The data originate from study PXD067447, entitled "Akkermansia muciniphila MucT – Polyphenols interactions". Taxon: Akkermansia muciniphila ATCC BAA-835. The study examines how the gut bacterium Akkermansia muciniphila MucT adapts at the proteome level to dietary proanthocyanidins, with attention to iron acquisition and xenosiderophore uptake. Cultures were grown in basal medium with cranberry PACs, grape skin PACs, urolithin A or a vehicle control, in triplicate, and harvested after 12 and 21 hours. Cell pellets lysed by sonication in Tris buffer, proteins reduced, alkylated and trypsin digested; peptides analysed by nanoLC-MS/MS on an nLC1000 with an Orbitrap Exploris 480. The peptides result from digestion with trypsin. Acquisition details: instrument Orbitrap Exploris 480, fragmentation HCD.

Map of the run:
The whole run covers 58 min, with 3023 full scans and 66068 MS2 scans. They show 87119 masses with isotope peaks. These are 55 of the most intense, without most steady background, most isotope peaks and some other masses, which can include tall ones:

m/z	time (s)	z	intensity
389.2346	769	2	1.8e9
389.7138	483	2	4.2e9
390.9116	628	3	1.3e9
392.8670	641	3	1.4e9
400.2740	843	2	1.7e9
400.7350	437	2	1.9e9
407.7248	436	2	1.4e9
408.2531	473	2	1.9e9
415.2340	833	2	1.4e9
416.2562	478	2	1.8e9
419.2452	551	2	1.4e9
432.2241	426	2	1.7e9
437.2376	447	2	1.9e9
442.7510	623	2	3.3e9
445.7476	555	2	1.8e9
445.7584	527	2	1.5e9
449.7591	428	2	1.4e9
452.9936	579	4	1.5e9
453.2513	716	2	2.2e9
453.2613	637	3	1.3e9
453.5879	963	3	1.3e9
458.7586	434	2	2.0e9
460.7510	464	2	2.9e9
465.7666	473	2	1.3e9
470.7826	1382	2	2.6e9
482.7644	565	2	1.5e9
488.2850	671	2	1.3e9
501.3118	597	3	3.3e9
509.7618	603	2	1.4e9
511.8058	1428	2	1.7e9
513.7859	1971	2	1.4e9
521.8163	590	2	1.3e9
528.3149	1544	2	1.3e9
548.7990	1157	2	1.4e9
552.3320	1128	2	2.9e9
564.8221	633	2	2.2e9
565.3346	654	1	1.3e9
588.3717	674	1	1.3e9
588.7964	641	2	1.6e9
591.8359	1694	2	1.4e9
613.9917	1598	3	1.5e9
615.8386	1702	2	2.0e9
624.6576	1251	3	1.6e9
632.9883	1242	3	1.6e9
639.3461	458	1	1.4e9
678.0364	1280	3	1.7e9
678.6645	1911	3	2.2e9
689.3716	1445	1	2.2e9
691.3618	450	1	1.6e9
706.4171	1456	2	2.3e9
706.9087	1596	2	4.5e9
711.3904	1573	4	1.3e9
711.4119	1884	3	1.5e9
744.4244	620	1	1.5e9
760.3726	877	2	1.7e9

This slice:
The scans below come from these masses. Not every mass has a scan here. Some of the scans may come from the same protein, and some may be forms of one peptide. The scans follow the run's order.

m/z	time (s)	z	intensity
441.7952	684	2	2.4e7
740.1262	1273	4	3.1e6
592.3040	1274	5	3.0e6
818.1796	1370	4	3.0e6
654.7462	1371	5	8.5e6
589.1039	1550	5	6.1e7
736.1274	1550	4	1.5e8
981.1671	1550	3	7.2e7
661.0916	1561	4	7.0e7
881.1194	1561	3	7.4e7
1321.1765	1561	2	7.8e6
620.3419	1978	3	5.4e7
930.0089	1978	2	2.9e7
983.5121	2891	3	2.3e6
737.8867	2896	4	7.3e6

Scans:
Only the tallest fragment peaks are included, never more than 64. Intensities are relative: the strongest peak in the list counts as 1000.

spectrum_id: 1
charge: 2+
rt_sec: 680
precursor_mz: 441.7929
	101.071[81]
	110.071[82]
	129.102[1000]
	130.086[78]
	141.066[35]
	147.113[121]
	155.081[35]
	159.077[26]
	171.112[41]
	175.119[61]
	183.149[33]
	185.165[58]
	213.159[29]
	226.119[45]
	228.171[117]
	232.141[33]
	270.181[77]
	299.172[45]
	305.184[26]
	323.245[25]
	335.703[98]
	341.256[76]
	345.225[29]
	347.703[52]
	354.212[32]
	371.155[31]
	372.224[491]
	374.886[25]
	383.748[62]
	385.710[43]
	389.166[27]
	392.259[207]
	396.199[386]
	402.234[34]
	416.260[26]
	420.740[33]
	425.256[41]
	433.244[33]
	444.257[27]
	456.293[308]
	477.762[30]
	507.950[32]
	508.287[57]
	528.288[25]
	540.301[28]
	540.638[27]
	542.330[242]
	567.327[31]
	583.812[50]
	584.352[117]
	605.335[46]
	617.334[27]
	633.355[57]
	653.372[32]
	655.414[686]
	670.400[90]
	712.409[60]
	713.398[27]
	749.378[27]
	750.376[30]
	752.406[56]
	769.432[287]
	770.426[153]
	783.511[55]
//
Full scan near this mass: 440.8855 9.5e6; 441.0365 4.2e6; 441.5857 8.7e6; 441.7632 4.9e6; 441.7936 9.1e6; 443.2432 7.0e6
Best match: VKLVAPGAK (near certain, 99%)
From: Beta-hexosaminidase Amuc_2136 (Amuc_2136, B2UPR7)
Matched peaks: 129.102 [y1-H2O], 130.086 [y1-NH3], 147.113 [y1], 226.119 [int(APG)], 228.171 [b2], 323.245 [b3-H2O], 341.256 [b3], 354.212 [y4-H2O], 372.224 [y4], 383.748 [y8-NH3++], 392.259 [y8++], 542.330 [y6], 655.414 [y7], 783.511 [y8]
Looks chimeric with: IGQQPLAR [z=2] - 171.112 [b2], 175.119 [y1], 299.172 [b3], 456.293 [y4], 584.352 [y5], 712.409 [y6], 769.432 [y7]

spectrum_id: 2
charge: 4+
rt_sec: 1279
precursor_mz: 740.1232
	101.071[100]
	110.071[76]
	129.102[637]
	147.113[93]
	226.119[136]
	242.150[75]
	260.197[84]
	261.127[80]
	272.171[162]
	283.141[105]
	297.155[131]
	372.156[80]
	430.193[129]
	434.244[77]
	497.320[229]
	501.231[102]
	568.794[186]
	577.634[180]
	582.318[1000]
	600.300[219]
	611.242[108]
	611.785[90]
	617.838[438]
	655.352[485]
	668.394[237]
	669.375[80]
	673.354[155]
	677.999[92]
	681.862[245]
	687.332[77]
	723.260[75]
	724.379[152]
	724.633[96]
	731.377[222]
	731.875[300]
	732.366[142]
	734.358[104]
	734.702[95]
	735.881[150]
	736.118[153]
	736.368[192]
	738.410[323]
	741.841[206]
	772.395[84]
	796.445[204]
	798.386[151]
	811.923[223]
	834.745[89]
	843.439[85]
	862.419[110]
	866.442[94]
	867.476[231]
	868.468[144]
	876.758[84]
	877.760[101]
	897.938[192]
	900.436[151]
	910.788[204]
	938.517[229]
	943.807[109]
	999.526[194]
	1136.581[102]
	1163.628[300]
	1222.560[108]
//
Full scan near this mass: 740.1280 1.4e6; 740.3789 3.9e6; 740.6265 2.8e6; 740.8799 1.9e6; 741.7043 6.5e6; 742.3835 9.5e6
Best match: DGKEAVSKDYEIM[+15.9949]LQAPQAAQGNPKPR (near certain, 99%)
From: Beta-hexosaminidase Amuc_2136 (Amuc_2136, B2UPR7)
Matched peaks: 101.071 [imm(Q)], 226.119 [int(PQ)], 242.150 [int(LQ)], 261.127 [int(IM[+15.9949])], 272.171 [y2], 283.141 [b3-H2O], 297.155 [int(QAP)], 430.193 [b4], 434.244 [y8++], 497.320 [y4], 501.231 [b5], 582.318 [y11++], 600.300 [b6], 611.785 [b11++], 617.838 [y12++], 673.354 [y13-NH3++], 681.862 [y13++], 687.332 [b7], 738.410 [y14++], 741.841 [b13++], 796.445 [y7], 798.386 [b14++], 811.923 [y15++], 843.439 [y23+++], 862.419 [b15++], 867.476 [y8], 868.468 [y16++], 897.938 [b16++], 938.517 [y9], 1163.628 [y11], 1222.560 [b11]

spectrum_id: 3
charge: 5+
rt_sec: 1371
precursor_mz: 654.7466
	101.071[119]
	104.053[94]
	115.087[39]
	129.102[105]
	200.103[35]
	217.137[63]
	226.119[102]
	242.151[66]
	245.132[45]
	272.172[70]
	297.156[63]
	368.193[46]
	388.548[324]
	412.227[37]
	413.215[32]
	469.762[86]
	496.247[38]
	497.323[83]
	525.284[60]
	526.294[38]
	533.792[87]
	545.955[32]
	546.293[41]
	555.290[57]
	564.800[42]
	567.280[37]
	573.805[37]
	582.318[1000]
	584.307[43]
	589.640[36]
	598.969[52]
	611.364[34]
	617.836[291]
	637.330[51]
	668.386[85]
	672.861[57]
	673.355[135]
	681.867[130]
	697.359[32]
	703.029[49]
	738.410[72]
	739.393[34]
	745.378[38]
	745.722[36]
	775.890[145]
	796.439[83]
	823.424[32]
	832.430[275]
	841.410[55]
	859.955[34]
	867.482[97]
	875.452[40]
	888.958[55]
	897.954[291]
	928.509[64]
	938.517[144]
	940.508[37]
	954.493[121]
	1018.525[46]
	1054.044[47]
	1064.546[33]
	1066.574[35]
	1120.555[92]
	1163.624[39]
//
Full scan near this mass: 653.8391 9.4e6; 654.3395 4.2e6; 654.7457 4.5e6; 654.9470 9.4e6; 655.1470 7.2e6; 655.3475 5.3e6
Relative to scan 2, this peptide measures about 312.23 Da heavier. Recurring here: that scan's y7, y8, y9, y11, y11++, y12++, y13++ and y14++. Shifted by that mass, divided by the ion's charge: that scan's b13++ to 897.954 (b16++ here), b14++ to 954.493 (b17++ here), b15++ to 1018.525 (b18++ here), b16++ to 1054.044 (b19++ here).
Best match: VTKDGKEAVSKDYEIMLQAPQAAQGNPKPR (near certain, 99%)
From: Beta-hexosaminidase Amuc_2136 (Amuc_2136, B2UPR7)
Matched peaks: 101.071 [imm(Q)], 104.053 [imm(M)], 200.103 [int(QA)], 217.137 [int(IM-CO)], 226.119 [int(PQ)], 242.151 [int(LQ)], 245.132 [int(IM)], 272.172 [y2], 297.156 [int(QAP)], 368.193 [int(APQA)], 388.548 [y11+++], 412.227 [y12+++], 469.762 [y9++], 497.323 [y4], 525.284 [y10-NH3++], 533.792 [y10++], 555.290 [b15+++], 573.805 [y11-NH3++], 582.318 [y11++], 598.969 [b16+++], 611.364 [y5], 617.836 [y12++], 668.386 [y6], 673.355 [y13-NH3++], 681.867 [y13++], 703.029 [b19+++], 738.410 [y14++], 775.890 [b14++], 796.439 [y7], 823.424 [b15-H2O++], 832.430 [b15++], 867.482 [y8], 897.954 [b16++], 928.509 [b9], 938.517 [y9], 954.493 [b17++], 1018.525 [b18++], 1054.044 [b19++], 1066.574 [y10], 1163.624 [y11]

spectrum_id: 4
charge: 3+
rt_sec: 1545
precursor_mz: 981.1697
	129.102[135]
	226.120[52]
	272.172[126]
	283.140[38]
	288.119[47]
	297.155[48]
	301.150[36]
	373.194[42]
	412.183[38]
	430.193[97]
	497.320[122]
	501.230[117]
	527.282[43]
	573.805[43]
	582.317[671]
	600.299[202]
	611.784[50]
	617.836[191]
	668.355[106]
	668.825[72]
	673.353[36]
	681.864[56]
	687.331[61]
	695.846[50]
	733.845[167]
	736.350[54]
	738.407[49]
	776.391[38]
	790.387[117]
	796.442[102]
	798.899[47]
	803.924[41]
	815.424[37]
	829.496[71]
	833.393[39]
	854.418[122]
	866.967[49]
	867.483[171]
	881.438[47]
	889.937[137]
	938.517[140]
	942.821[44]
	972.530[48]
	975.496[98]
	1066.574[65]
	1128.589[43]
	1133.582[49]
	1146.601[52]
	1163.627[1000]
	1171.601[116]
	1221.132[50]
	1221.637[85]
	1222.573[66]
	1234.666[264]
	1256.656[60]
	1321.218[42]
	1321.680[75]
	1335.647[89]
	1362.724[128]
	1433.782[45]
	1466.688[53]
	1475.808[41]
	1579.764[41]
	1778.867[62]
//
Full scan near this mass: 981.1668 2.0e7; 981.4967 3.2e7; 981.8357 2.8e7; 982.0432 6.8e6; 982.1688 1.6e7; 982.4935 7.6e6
Against scan 2, this peptide measures about 15.98 Da lighter. Shared peaks include that scan's y7, y8, y9, y11, y11++, y12++, y13++ and y14++. Shifted by that mass, divided by the ion's charge: that scan's b13++ to 733.845, b14++ to 790.387, b15++ to 854.418, b16++ to 889.937, y15++ to 803.924.
Best match: DGKEAVSKDYEIMLQAPQAAQGNPKPR (near certain, 99%)
From: Beta-hexosaminidase Amuc_2136 (Amuc_2136, B2UPR7)
Matched peaks: 226.120 [int(PQ)], 272.172 [y2], 283.140 [b3-H2O], 297.155 [int(QAP)], 301.150 [b3], 412.183 [b4-H2O], 430.193 [b4], 497.320 [y4], 501.230 [b5], 573.805 [y11-NH3++], 582.317 [y11++], 600.299 [b6], 611.784 [b11++], 617.836 [y12++], 673.353 [y13-NH3++], 681.864 [y13++], 687.331 [b7], 733.845 [b13++], 738.407 [y14++], 790.387 [b14++], 796.442 [y7], 803.924 [y15++], 815.424 [b8], 854.418 [b15++], 867.483 [y8], 889.937 [b16++], 938.517 [y9], 942.821 [y26+++], 975.496 [precursor-NH3+++], 1066.574 [y10], 1146.601 [y11-NH3], 1163.627 [y11], 1171.601 [y21++], 1221.132 [y22++], 1221.637 [y22++ isotope], 1234.666 [y12], 1256.656 [y23++], 1335.647 [b12], 1362.724 [y13], 1466.688 [b13], 1475.808 [y14], 1579.764 [b14], 1778.867 [b16]

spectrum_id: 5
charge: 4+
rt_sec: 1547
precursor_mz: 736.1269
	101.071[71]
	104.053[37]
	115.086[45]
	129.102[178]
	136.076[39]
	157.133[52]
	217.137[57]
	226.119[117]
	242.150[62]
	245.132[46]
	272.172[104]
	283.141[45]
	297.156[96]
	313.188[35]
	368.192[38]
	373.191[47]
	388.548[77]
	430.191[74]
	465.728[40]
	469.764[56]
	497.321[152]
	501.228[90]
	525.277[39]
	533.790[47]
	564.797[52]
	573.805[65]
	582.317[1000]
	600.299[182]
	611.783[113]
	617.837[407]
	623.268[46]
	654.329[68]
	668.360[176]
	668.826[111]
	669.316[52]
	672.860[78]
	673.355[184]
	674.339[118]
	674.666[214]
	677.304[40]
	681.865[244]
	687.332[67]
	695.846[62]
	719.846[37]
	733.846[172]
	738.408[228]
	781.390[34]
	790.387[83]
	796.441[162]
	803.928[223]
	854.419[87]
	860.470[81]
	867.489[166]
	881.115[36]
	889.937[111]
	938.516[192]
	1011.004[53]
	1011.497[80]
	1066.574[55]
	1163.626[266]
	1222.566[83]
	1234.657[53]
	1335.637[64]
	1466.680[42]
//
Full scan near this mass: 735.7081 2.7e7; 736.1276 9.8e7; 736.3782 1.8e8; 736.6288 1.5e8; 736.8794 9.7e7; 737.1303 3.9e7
Same neutral mass as scan 4, in a different charge state and at about the same time. Recurring here: that scan's y10, y11, y11++, y12, y12++, y13++, y14++ and y15++.
Best match: DGKEAVSKDYEIMLQAPQAAQGNPKPR (near certain, 99%)
From: Beta-hexosaminidase Amuc_2136 (Amuc_2136, B2UPR7)
Matched peaks: 101.071 [imm(Q)], 104.053 [imm(M)], 136.076 [imm(Y)], 217.137 [int(IM-CO)], 226.119 [int(PQ)], 242.150 [int(LQ)], 245.132 [int(IM)], 272.172 [y2], 283.141 [b3-H2O], 297.156 [int(QAP)], 313.188 [int(LQA)], 368.192 [int(APQA)], 373.191 [int(MLQ)], 388.548 [y11+++], 430.191 [b4], 465.728 [b9++], 469.764 [y9++], 497.321 [y4], 501.228 [b5], 525.277 [y10-NH3++], 533.790 [y10++], 573.805 [y11-NH3++], 582.317 [y11++], 600.299 [b6], 611.783 [b11++], 617.837 [y12++], 669.316 [b7-H2O], 673.355 [y13-NH3++], 681.865 [y13++], 687.332 [b7], 733.846 [b13++], 738.408 [y14++], 790.387 [b14++], 796.441 [y7], 803.928 [y15++], 854.419 [b15++], 860.470 [y16++], 867.489 [y8], 881.115 [y24+++], 889.937 [b16++], 938.516 [y9], 1066.574 [y10], 1163.626 [y11], 1222.566 [b11], 1234.657 [y12], 1335.637 [b12], 1466.680 [b13]

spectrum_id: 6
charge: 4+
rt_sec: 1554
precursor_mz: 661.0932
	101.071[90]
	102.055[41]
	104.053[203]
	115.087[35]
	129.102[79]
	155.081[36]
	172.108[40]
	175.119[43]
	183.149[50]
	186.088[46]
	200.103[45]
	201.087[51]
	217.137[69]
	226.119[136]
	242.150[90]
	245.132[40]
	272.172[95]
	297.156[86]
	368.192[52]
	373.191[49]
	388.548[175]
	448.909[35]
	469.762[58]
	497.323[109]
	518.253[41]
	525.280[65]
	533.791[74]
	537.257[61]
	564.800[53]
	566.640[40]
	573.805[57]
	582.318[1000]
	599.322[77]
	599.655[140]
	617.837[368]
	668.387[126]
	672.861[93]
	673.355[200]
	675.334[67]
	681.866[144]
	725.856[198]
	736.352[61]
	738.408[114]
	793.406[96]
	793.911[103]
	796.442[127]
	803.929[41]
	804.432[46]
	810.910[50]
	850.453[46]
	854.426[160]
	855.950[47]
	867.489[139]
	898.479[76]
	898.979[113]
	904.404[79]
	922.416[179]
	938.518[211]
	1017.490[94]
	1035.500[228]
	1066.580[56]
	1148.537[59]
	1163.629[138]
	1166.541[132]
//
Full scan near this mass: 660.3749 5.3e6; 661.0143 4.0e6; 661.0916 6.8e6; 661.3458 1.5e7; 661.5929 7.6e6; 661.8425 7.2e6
Relative to scan 5, this peptide measures about 300.13 Da lighter. The peaks in common include that scan's y10++, y11, y11++, y11+++, y12++, y13++, y14++ and y15++. Shifted by that mass: that scan's b5 to 201.087 (b2 here), b11 to 922.416 (b8 here), b12 to 1035.500 (b9 here), b13 to 1166.541 (b10 here).
Best match: EAVSKDYEIMLQAPQAAQGNPKPR (near certain, 99%)
From: Beta-hexosaminidase Amuc_2136 (Amuc_2136, B2UPR7)
Matched peaks: 101.071 [imm(Q)], 102.055 [a1], 104.053 [imm(M)], 172.108 [int(QA-CO)], 175.119 [y1], 186.088 [int(QG)], 200.103 [int(QA)], 201.087 [b2], 217.137 [int(IM-CO)], 226.119 [int(PQ)], 242.150 [int(LQ)], 245.132 [int(IM)], 272.172 [y2], 297.156 [int(QAP)], 368.192 [int(APQA)], 373.191 [int(MLQ)], 388.548 [y11+++], 469.762 [y9++], 497.323 [y4], 518.253 [b9++], 525.280 [y10-NH3++], 533.791 [y10++], 573.805 [y11-NH3++], 582.318 [y11++], 617.837 [y12++], 668.387 [y6], 673.355 [y13-NH3++], 681.866 [y13++], 738.408 [y14++], 796.442 [y7], 803.929 [y15++], 804.432 [y15++ isotope], 850.453 [y8-NH3], 904.404 [b8-H2O], 922.416 [b8], 938.518 [y9], 1017.490 [b9-H2O], 1035.500 [b9], 1066.580 [y10], 1148.537 [b10-H2O], 1163.629 [y11], 1166.541 [b10]

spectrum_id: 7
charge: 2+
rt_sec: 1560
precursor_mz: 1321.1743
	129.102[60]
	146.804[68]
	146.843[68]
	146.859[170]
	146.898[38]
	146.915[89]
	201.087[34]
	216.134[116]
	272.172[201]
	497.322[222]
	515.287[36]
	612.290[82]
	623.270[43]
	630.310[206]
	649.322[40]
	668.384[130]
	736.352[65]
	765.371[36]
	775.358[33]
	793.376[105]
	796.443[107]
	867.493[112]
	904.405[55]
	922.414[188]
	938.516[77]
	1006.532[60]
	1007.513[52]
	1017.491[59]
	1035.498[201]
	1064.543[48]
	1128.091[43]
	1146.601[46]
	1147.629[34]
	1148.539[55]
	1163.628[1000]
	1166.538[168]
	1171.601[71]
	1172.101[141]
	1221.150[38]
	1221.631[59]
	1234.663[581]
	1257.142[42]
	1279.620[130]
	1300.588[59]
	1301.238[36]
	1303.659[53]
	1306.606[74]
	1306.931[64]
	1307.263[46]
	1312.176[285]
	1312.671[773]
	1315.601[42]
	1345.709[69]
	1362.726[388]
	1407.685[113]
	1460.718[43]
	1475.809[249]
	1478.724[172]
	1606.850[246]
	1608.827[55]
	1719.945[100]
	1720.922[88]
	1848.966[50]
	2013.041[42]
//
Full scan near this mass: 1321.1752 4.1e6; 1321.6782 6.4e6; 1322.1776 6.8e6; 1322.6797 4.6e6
The same neutral mass as scan 6, at another charge and at about the same time. Recurring here: scan 6's b9, b10, y2, y4, y6, y7, y9 and y11.
Best match: EAVSKDYEIMLQAPQAAQGNPKPR (near certain, 99%)
From: Beta-hexosaminidase Amuc_2136 (Amuc_2136, B2UPR7)
Matched peaks: 201.087 [b2], 216.134 [int(SK)], 272.172 [y2], 497.322 [y4], 515.287 [b5], 612.290 [b6-H2O], 630.310 [b6], 668.384 [y6], 775.358 [b7-H2O], 793.376 [b7], 796.443 [y7], 867.493 [y8], 904.405 [b8-H2O], 922.414 [b8], 938.516 [y9], 1006.532 [y18++], 1017.491 [b9-H2O], 1035.498 [b9], 1128.091 [y20++], 1146.601 [y11-NH3], 1148.539 [b10-H2O], 1163.628 [y11], 1166.538 [b10], 1171.601 [y21++], 1172.101 [y21++ isotope], 1221.150 [y22++], 1234.663 [y12], 1279.620 [b11], 1312.176 [precursor-H2O++], 1312.671 [precursor-NH3++], 1345.709 [y13-NH3], 1362.726 [y13], 1407.685 [b12], 1460.718 [b13-H2O], 1475.809 [y14], 1478.724 [b13], 1606.850 [y15], 1719.945 [y16], 1848.966 [y17]

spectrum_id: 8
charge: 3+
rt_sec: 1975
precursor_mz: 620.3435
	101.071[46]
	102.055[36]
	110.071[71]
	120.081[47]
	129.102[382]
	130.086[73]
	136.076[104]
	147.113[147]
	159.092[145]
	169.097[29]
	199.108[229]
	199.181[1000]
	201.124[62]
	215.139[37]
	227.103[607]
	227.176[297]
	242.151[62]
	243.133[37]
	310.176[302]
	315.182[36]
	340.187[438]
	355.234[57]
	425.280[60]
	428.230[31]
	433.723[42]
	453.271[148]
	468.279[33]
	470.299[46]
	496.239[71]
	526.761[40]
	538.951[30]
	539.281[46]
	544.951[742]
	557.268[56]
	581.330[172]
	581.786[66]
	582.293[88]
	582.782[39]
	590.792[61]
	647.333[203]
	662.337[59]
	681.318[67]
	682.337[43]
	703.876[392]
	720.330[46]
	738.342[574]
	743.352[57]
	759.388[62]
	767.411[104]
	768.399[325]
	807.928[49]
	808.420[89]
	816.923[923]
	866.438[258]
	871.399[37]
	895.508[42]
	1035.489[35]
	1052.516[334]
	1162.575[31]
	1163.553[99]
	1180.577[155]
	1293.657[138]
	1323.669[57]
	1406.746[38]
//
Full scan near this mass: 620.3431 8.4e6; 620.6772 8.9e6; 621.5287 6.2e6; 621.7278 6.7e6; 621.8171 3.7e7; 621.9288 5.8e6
Best match: IIPEILQWKGGQGEYK (near certain, 99%)
From: Beta-hexosaminidase Amuc_2136 (Amuc_2136, B2UPR7)
Matched peaks: 101.071 [imm(Q)], 102.055 [imm(E)], 129.102 [y1-H2O], 130.086 [y1-NH3], 136.076 [imm(Y)], 147.113 [y1], 159.092 [imm(W)], 199.108 [int(PE-CO)], 199.181 [a2], 215.139 [int(EI-CO)], 227.103 [int(PE)], 227.176 [b2], 242.151 [int(LQ)], 243.133 [int(EI)], 310.176 [y2], 315.182 [int(WK)], 340.187 [int(IPE)], 355.234 [int(ILQ)], 428.230 [int(LQW)], 433.723 [y8++], 453.271 [b4], 496.239 [y4], 526.761 [y9++], 544.951 [y14+++], 581.330 [int(PEILQ)], 581.786 [y10-H2O++], 582.293 [y10-H2O++ isotope], 590.792 [y10++], 647.333 [y11++], 681.318 [y6], 703.876 [y12++], 720.330 [y7-H2O], 738.342 [y7], 759.388 [y13-H2O++], 767.411 [int(PEILQW)], 768.399 [y13++], 816.923 [y14++], 866.438 [y8], 1035.489 [y9-NH3], 1052.516 [y9], 1162.575 [y10-H2O], 1163.553 [y10-NH3], 1180.577 [y10], 1293.657 [y11], 1406.746 [y12]

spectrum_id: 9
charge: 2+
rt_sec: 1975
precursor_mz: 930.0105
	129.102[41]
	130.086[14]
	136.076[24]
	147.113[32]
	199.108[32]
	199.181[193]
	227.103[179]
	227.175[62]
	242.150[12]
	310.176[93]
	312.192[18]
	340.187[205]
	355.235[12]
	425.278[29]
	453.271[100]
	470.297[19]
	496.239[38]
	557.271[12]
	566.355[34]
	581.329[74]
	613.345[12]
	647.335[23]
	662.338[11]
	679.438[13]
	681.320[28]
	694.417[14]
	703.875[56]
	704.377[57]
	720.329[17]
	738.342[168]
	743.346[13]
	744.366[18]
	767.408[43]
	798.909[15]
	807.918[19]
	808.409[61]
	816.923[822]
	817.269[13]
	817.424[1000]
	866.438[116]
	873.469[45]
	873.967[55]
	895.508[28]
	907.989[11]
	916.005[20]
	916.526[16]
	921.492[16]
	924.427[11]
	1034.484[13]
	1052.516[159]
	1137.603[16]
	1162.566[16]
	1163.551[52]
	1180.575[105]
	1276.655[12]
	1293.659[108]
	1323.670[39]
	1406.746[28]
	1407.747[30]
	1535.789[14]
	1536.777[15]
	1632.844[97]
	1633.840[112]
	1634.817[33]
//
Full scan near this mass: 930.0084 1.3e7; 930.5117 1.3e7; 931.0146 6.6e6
The same neutral mass as scan 8, at another charge and at about the same time. The peaks in common include scan 8's y8, y9, y10, y11, y11++, y12, y12++ and y14++.
Best match: IIPEILQWKGGQGEYK (near certain, 99%)
From: Beta-hexosaminidase Amuc_2136 (Amuc_2136, B2UPR7)
Matched peaks: 129.102 [y1-H2O], 130.086 [y1-NH3], 136.076 [imm(Y)], 147.113 [y1], 199.108 [int(PE-CO)], 199.181 [a2], 227.103 [int(PE)], 227.175 [b2], 242.150 [int(LQ)], 310.176 [y2], 340.187 [int(IPE)], 355.235 [int(ILQ)], 425.278 [a4], 453.271 [b4], 496.239 [y4], 566.355 [b5], 581.329 [int(PEILQ)], 647.335 [y11++], 679.438 [b6], 681.320 [y6], 703.875 [y12++], 704.377 [y12++ isotope], 720.329 [y7-H2O], 738.342 [y7], 767.408 [int(PEILQW)], 807.918 [y14-H2O++], 808.409 [y14-NH3++], 816.923 [y14++], 817.424 [y14++ isotope], 866.438 [y8], 873.469 [y15++], 873.967 [y15++ isotope], 921.492 [precursor-NH3++], 1052.516 [y9], 1162.566 [y10-H2O], 1163.551 [y10-NH3], 1180.575 [y10], 1293.659 [y11], 1406.746 [y12], 1407.747 [y12 isotope], 1535.789 [y13], 1632.844 [y14], 1633.840 [y14 isotope]

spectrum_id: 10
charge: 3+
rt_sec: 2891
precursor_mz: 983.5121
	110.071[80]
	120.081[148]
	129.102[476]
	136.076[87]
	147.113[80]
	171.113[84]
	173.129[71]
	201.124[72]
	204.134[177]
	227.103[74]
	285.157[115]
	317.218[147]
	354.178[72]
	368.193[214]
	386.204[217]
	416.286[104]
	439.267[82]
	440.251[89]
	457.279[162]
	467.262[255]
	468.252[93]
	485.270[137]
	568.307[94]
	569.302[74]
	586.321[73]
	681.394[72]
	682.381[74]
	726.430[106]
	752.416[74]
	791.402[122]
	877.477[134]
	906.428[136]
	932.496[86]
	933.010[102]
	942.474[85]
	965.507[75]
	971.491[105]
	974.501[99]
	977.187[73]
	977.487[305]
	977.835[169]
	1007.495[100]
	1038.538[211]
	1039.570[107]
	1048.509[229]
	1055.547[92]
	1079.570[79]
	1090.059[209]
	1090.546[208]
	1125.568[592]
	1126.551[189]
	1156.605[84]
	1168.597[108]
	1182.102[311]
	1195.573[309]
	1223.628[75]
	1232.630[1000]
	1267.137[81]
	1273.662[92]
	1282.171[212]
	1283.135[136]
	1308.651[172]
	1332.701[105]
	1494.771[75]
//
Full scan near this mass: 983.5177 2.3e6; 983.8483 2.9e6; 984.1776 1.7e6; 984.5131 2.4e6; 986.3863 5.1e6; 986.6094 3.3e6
Best match: LGNTVTIACPDKELGKLFAADMEDVLGK (near certain, 99%)
From: Beta-hexosaminidase Amuc_2136 (Amuc_2136, B2UPR7)
Matched peaks: 120.081 [imm(F)], 129.102 [y1-H2O], 147.113 [y1], 171.113 [b2], 173.129 [int(TV-CO)], 201.124 [int(TV)], 204.134 [y2], 285.157 [b3], 317.218 [y3], 368.193 [b4-H2O], 386.204 [b4], 416.286 [y4], 457.279 [a5], 467.262 [b5-H2O], 468.252 [b5-NH3], 485.270 [b5], 568.307 [b6-H2O], 569.302 [b6-NH3], 586.321 [b6], 681.394 [b7-H2O], 682.381 [b7-NH3], 752.416 [b8-H2O], 791.402 [y7], 877.477 [b17++], 906.428 [y8], 932.496 [y17++], 977.835 [precursor-NH3+++], 1038.538 [y19++], 1048.509 [y10], 1079.570 [b21++], 1090.059 [y20++], 1125.568 [y21++], 1182.102 [y22++], 1195.573 [y11], 1223.628 [y23-H2O++], 1232.630 [y23++], 1267.137 [b24++], 1273.662 [y24-NH3++], 1282.171 [y24++], 1308.651 [y12], 1332.701 [y25++], 1494.771 [b15-H2O]

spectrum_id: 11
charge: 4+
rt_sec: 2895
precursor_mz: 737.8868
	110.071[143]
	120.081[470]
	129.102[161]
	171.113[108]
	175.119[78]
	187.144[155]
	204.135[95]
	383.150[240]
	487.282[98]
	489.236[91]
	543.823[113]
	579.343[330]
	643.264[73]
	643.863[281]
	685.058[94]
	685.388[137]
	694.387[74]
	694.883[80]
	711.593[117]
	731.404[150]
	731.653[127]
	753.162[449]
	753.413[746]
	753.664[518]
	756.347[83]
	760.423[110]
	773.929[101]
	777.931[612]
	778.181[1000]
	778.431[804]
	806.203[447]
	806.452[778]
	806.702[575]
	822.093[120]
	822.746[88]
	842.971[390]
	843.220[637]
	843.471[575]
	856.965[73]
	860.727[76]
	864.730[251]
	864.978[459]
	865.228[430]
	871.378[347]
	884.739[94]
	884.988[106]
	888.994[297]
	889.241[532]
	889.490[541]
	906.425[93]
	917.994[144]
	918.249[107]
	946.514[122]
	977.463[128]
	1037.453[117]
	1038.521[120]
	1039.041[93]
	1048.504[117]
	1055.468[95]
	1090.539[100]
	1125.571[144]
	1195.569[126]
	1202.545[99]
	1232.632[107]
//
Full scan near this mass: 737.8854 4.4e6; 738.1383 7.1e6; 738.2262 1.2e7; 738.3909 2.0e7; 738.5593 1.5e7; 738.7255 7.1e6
Same neutral mass as scan 10, in a different charge state and at about the same time. Recurring here: scan 10's b2, y2, y8, y10, y11, y21++ and y23++.
Best match: LGNTVTIACPDKELGKLFAADMEDVLGK (very likely, 90%)
From: Beta-hexosaminidase Amuc_2136 (Amuc_2136, B2UPR7)
Matched peaks: 120.081 [imm(F)], 129.102 [y1-H2O], 171.113 [b2], 204.135 [y2], 489.236 [y9++], 753.413 [b8-NH3], 822.093 [y23+++], 906.425 [y8], 977.463 [y9], 1048.504 [y10], 1125.571 [y21++], 1195.569 [y11], 1232.632 [y23++]

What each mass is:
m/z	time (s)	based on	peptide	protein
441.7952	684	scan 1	VKLVAPGAK	Amuc_2136
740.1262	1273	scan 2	DGKEAVSKDYEIM[+15.9949]LQAPQAAQGNPKPR	Amuc_2136
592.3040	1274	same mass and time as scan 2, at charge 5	DGKEAVSKDYEIM[+15.9949]LQAPQAAQGNPKPR	Amuc_2136
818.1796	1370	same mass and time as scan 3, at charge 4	VTKDGKEAVSKDYEIMLQAPQAAQGNPKPR	Amuc_2136
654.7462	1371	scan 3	VTKDGKEAVSKDYEIMLQAPQAAQGNPKPR	Amuc_2136
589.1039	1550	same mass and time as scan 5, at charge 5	DGKEAVSKDYEIMLQAPQAAQGNPKPR	Amuc_2136
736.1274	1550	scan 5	DGKEAVSKDYEIMLQAPQAAQGNPKPR	Amuc_2136
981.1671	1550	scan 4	DGKEAVSKDYEIMLQAPQAAQGNPKPR	Amuc_2136
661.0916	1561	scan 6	EAVSKDYEIMLQAPQAAQGNPKPR	Amuc_2136
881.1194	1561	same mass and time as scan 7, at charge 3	EAVSKDYEIMLQAPQAAQGNPKPR	Amuc_2136
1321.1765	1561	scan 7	EAVSKDYEIMLQAPQAAQGNPKPR	Amuc_2136
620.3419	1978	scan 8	IIPEILQWKGGQGEYK	Amuc_2136
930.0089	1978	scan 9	IIPEILQWKGGQGEYK	Amuc_2136
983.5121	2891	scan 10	LGNTVTIACPDKELGKLFAADMEDVLGK	Amuc_2136
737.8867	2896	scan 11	LGNTVTIACPDKELGKLFAADMEDVLGK	Amuc_2136

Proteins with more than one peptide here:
- Scans 1, 2, 3, 4, 5, 6, 7, 8, 9, 10 and 11: 6 peptides of Beta-hexosaminidase Amuc_2136 (Amuc_2136, B2UPR7). These scans cover residues 83-156 and 158-166 of its 756 residues.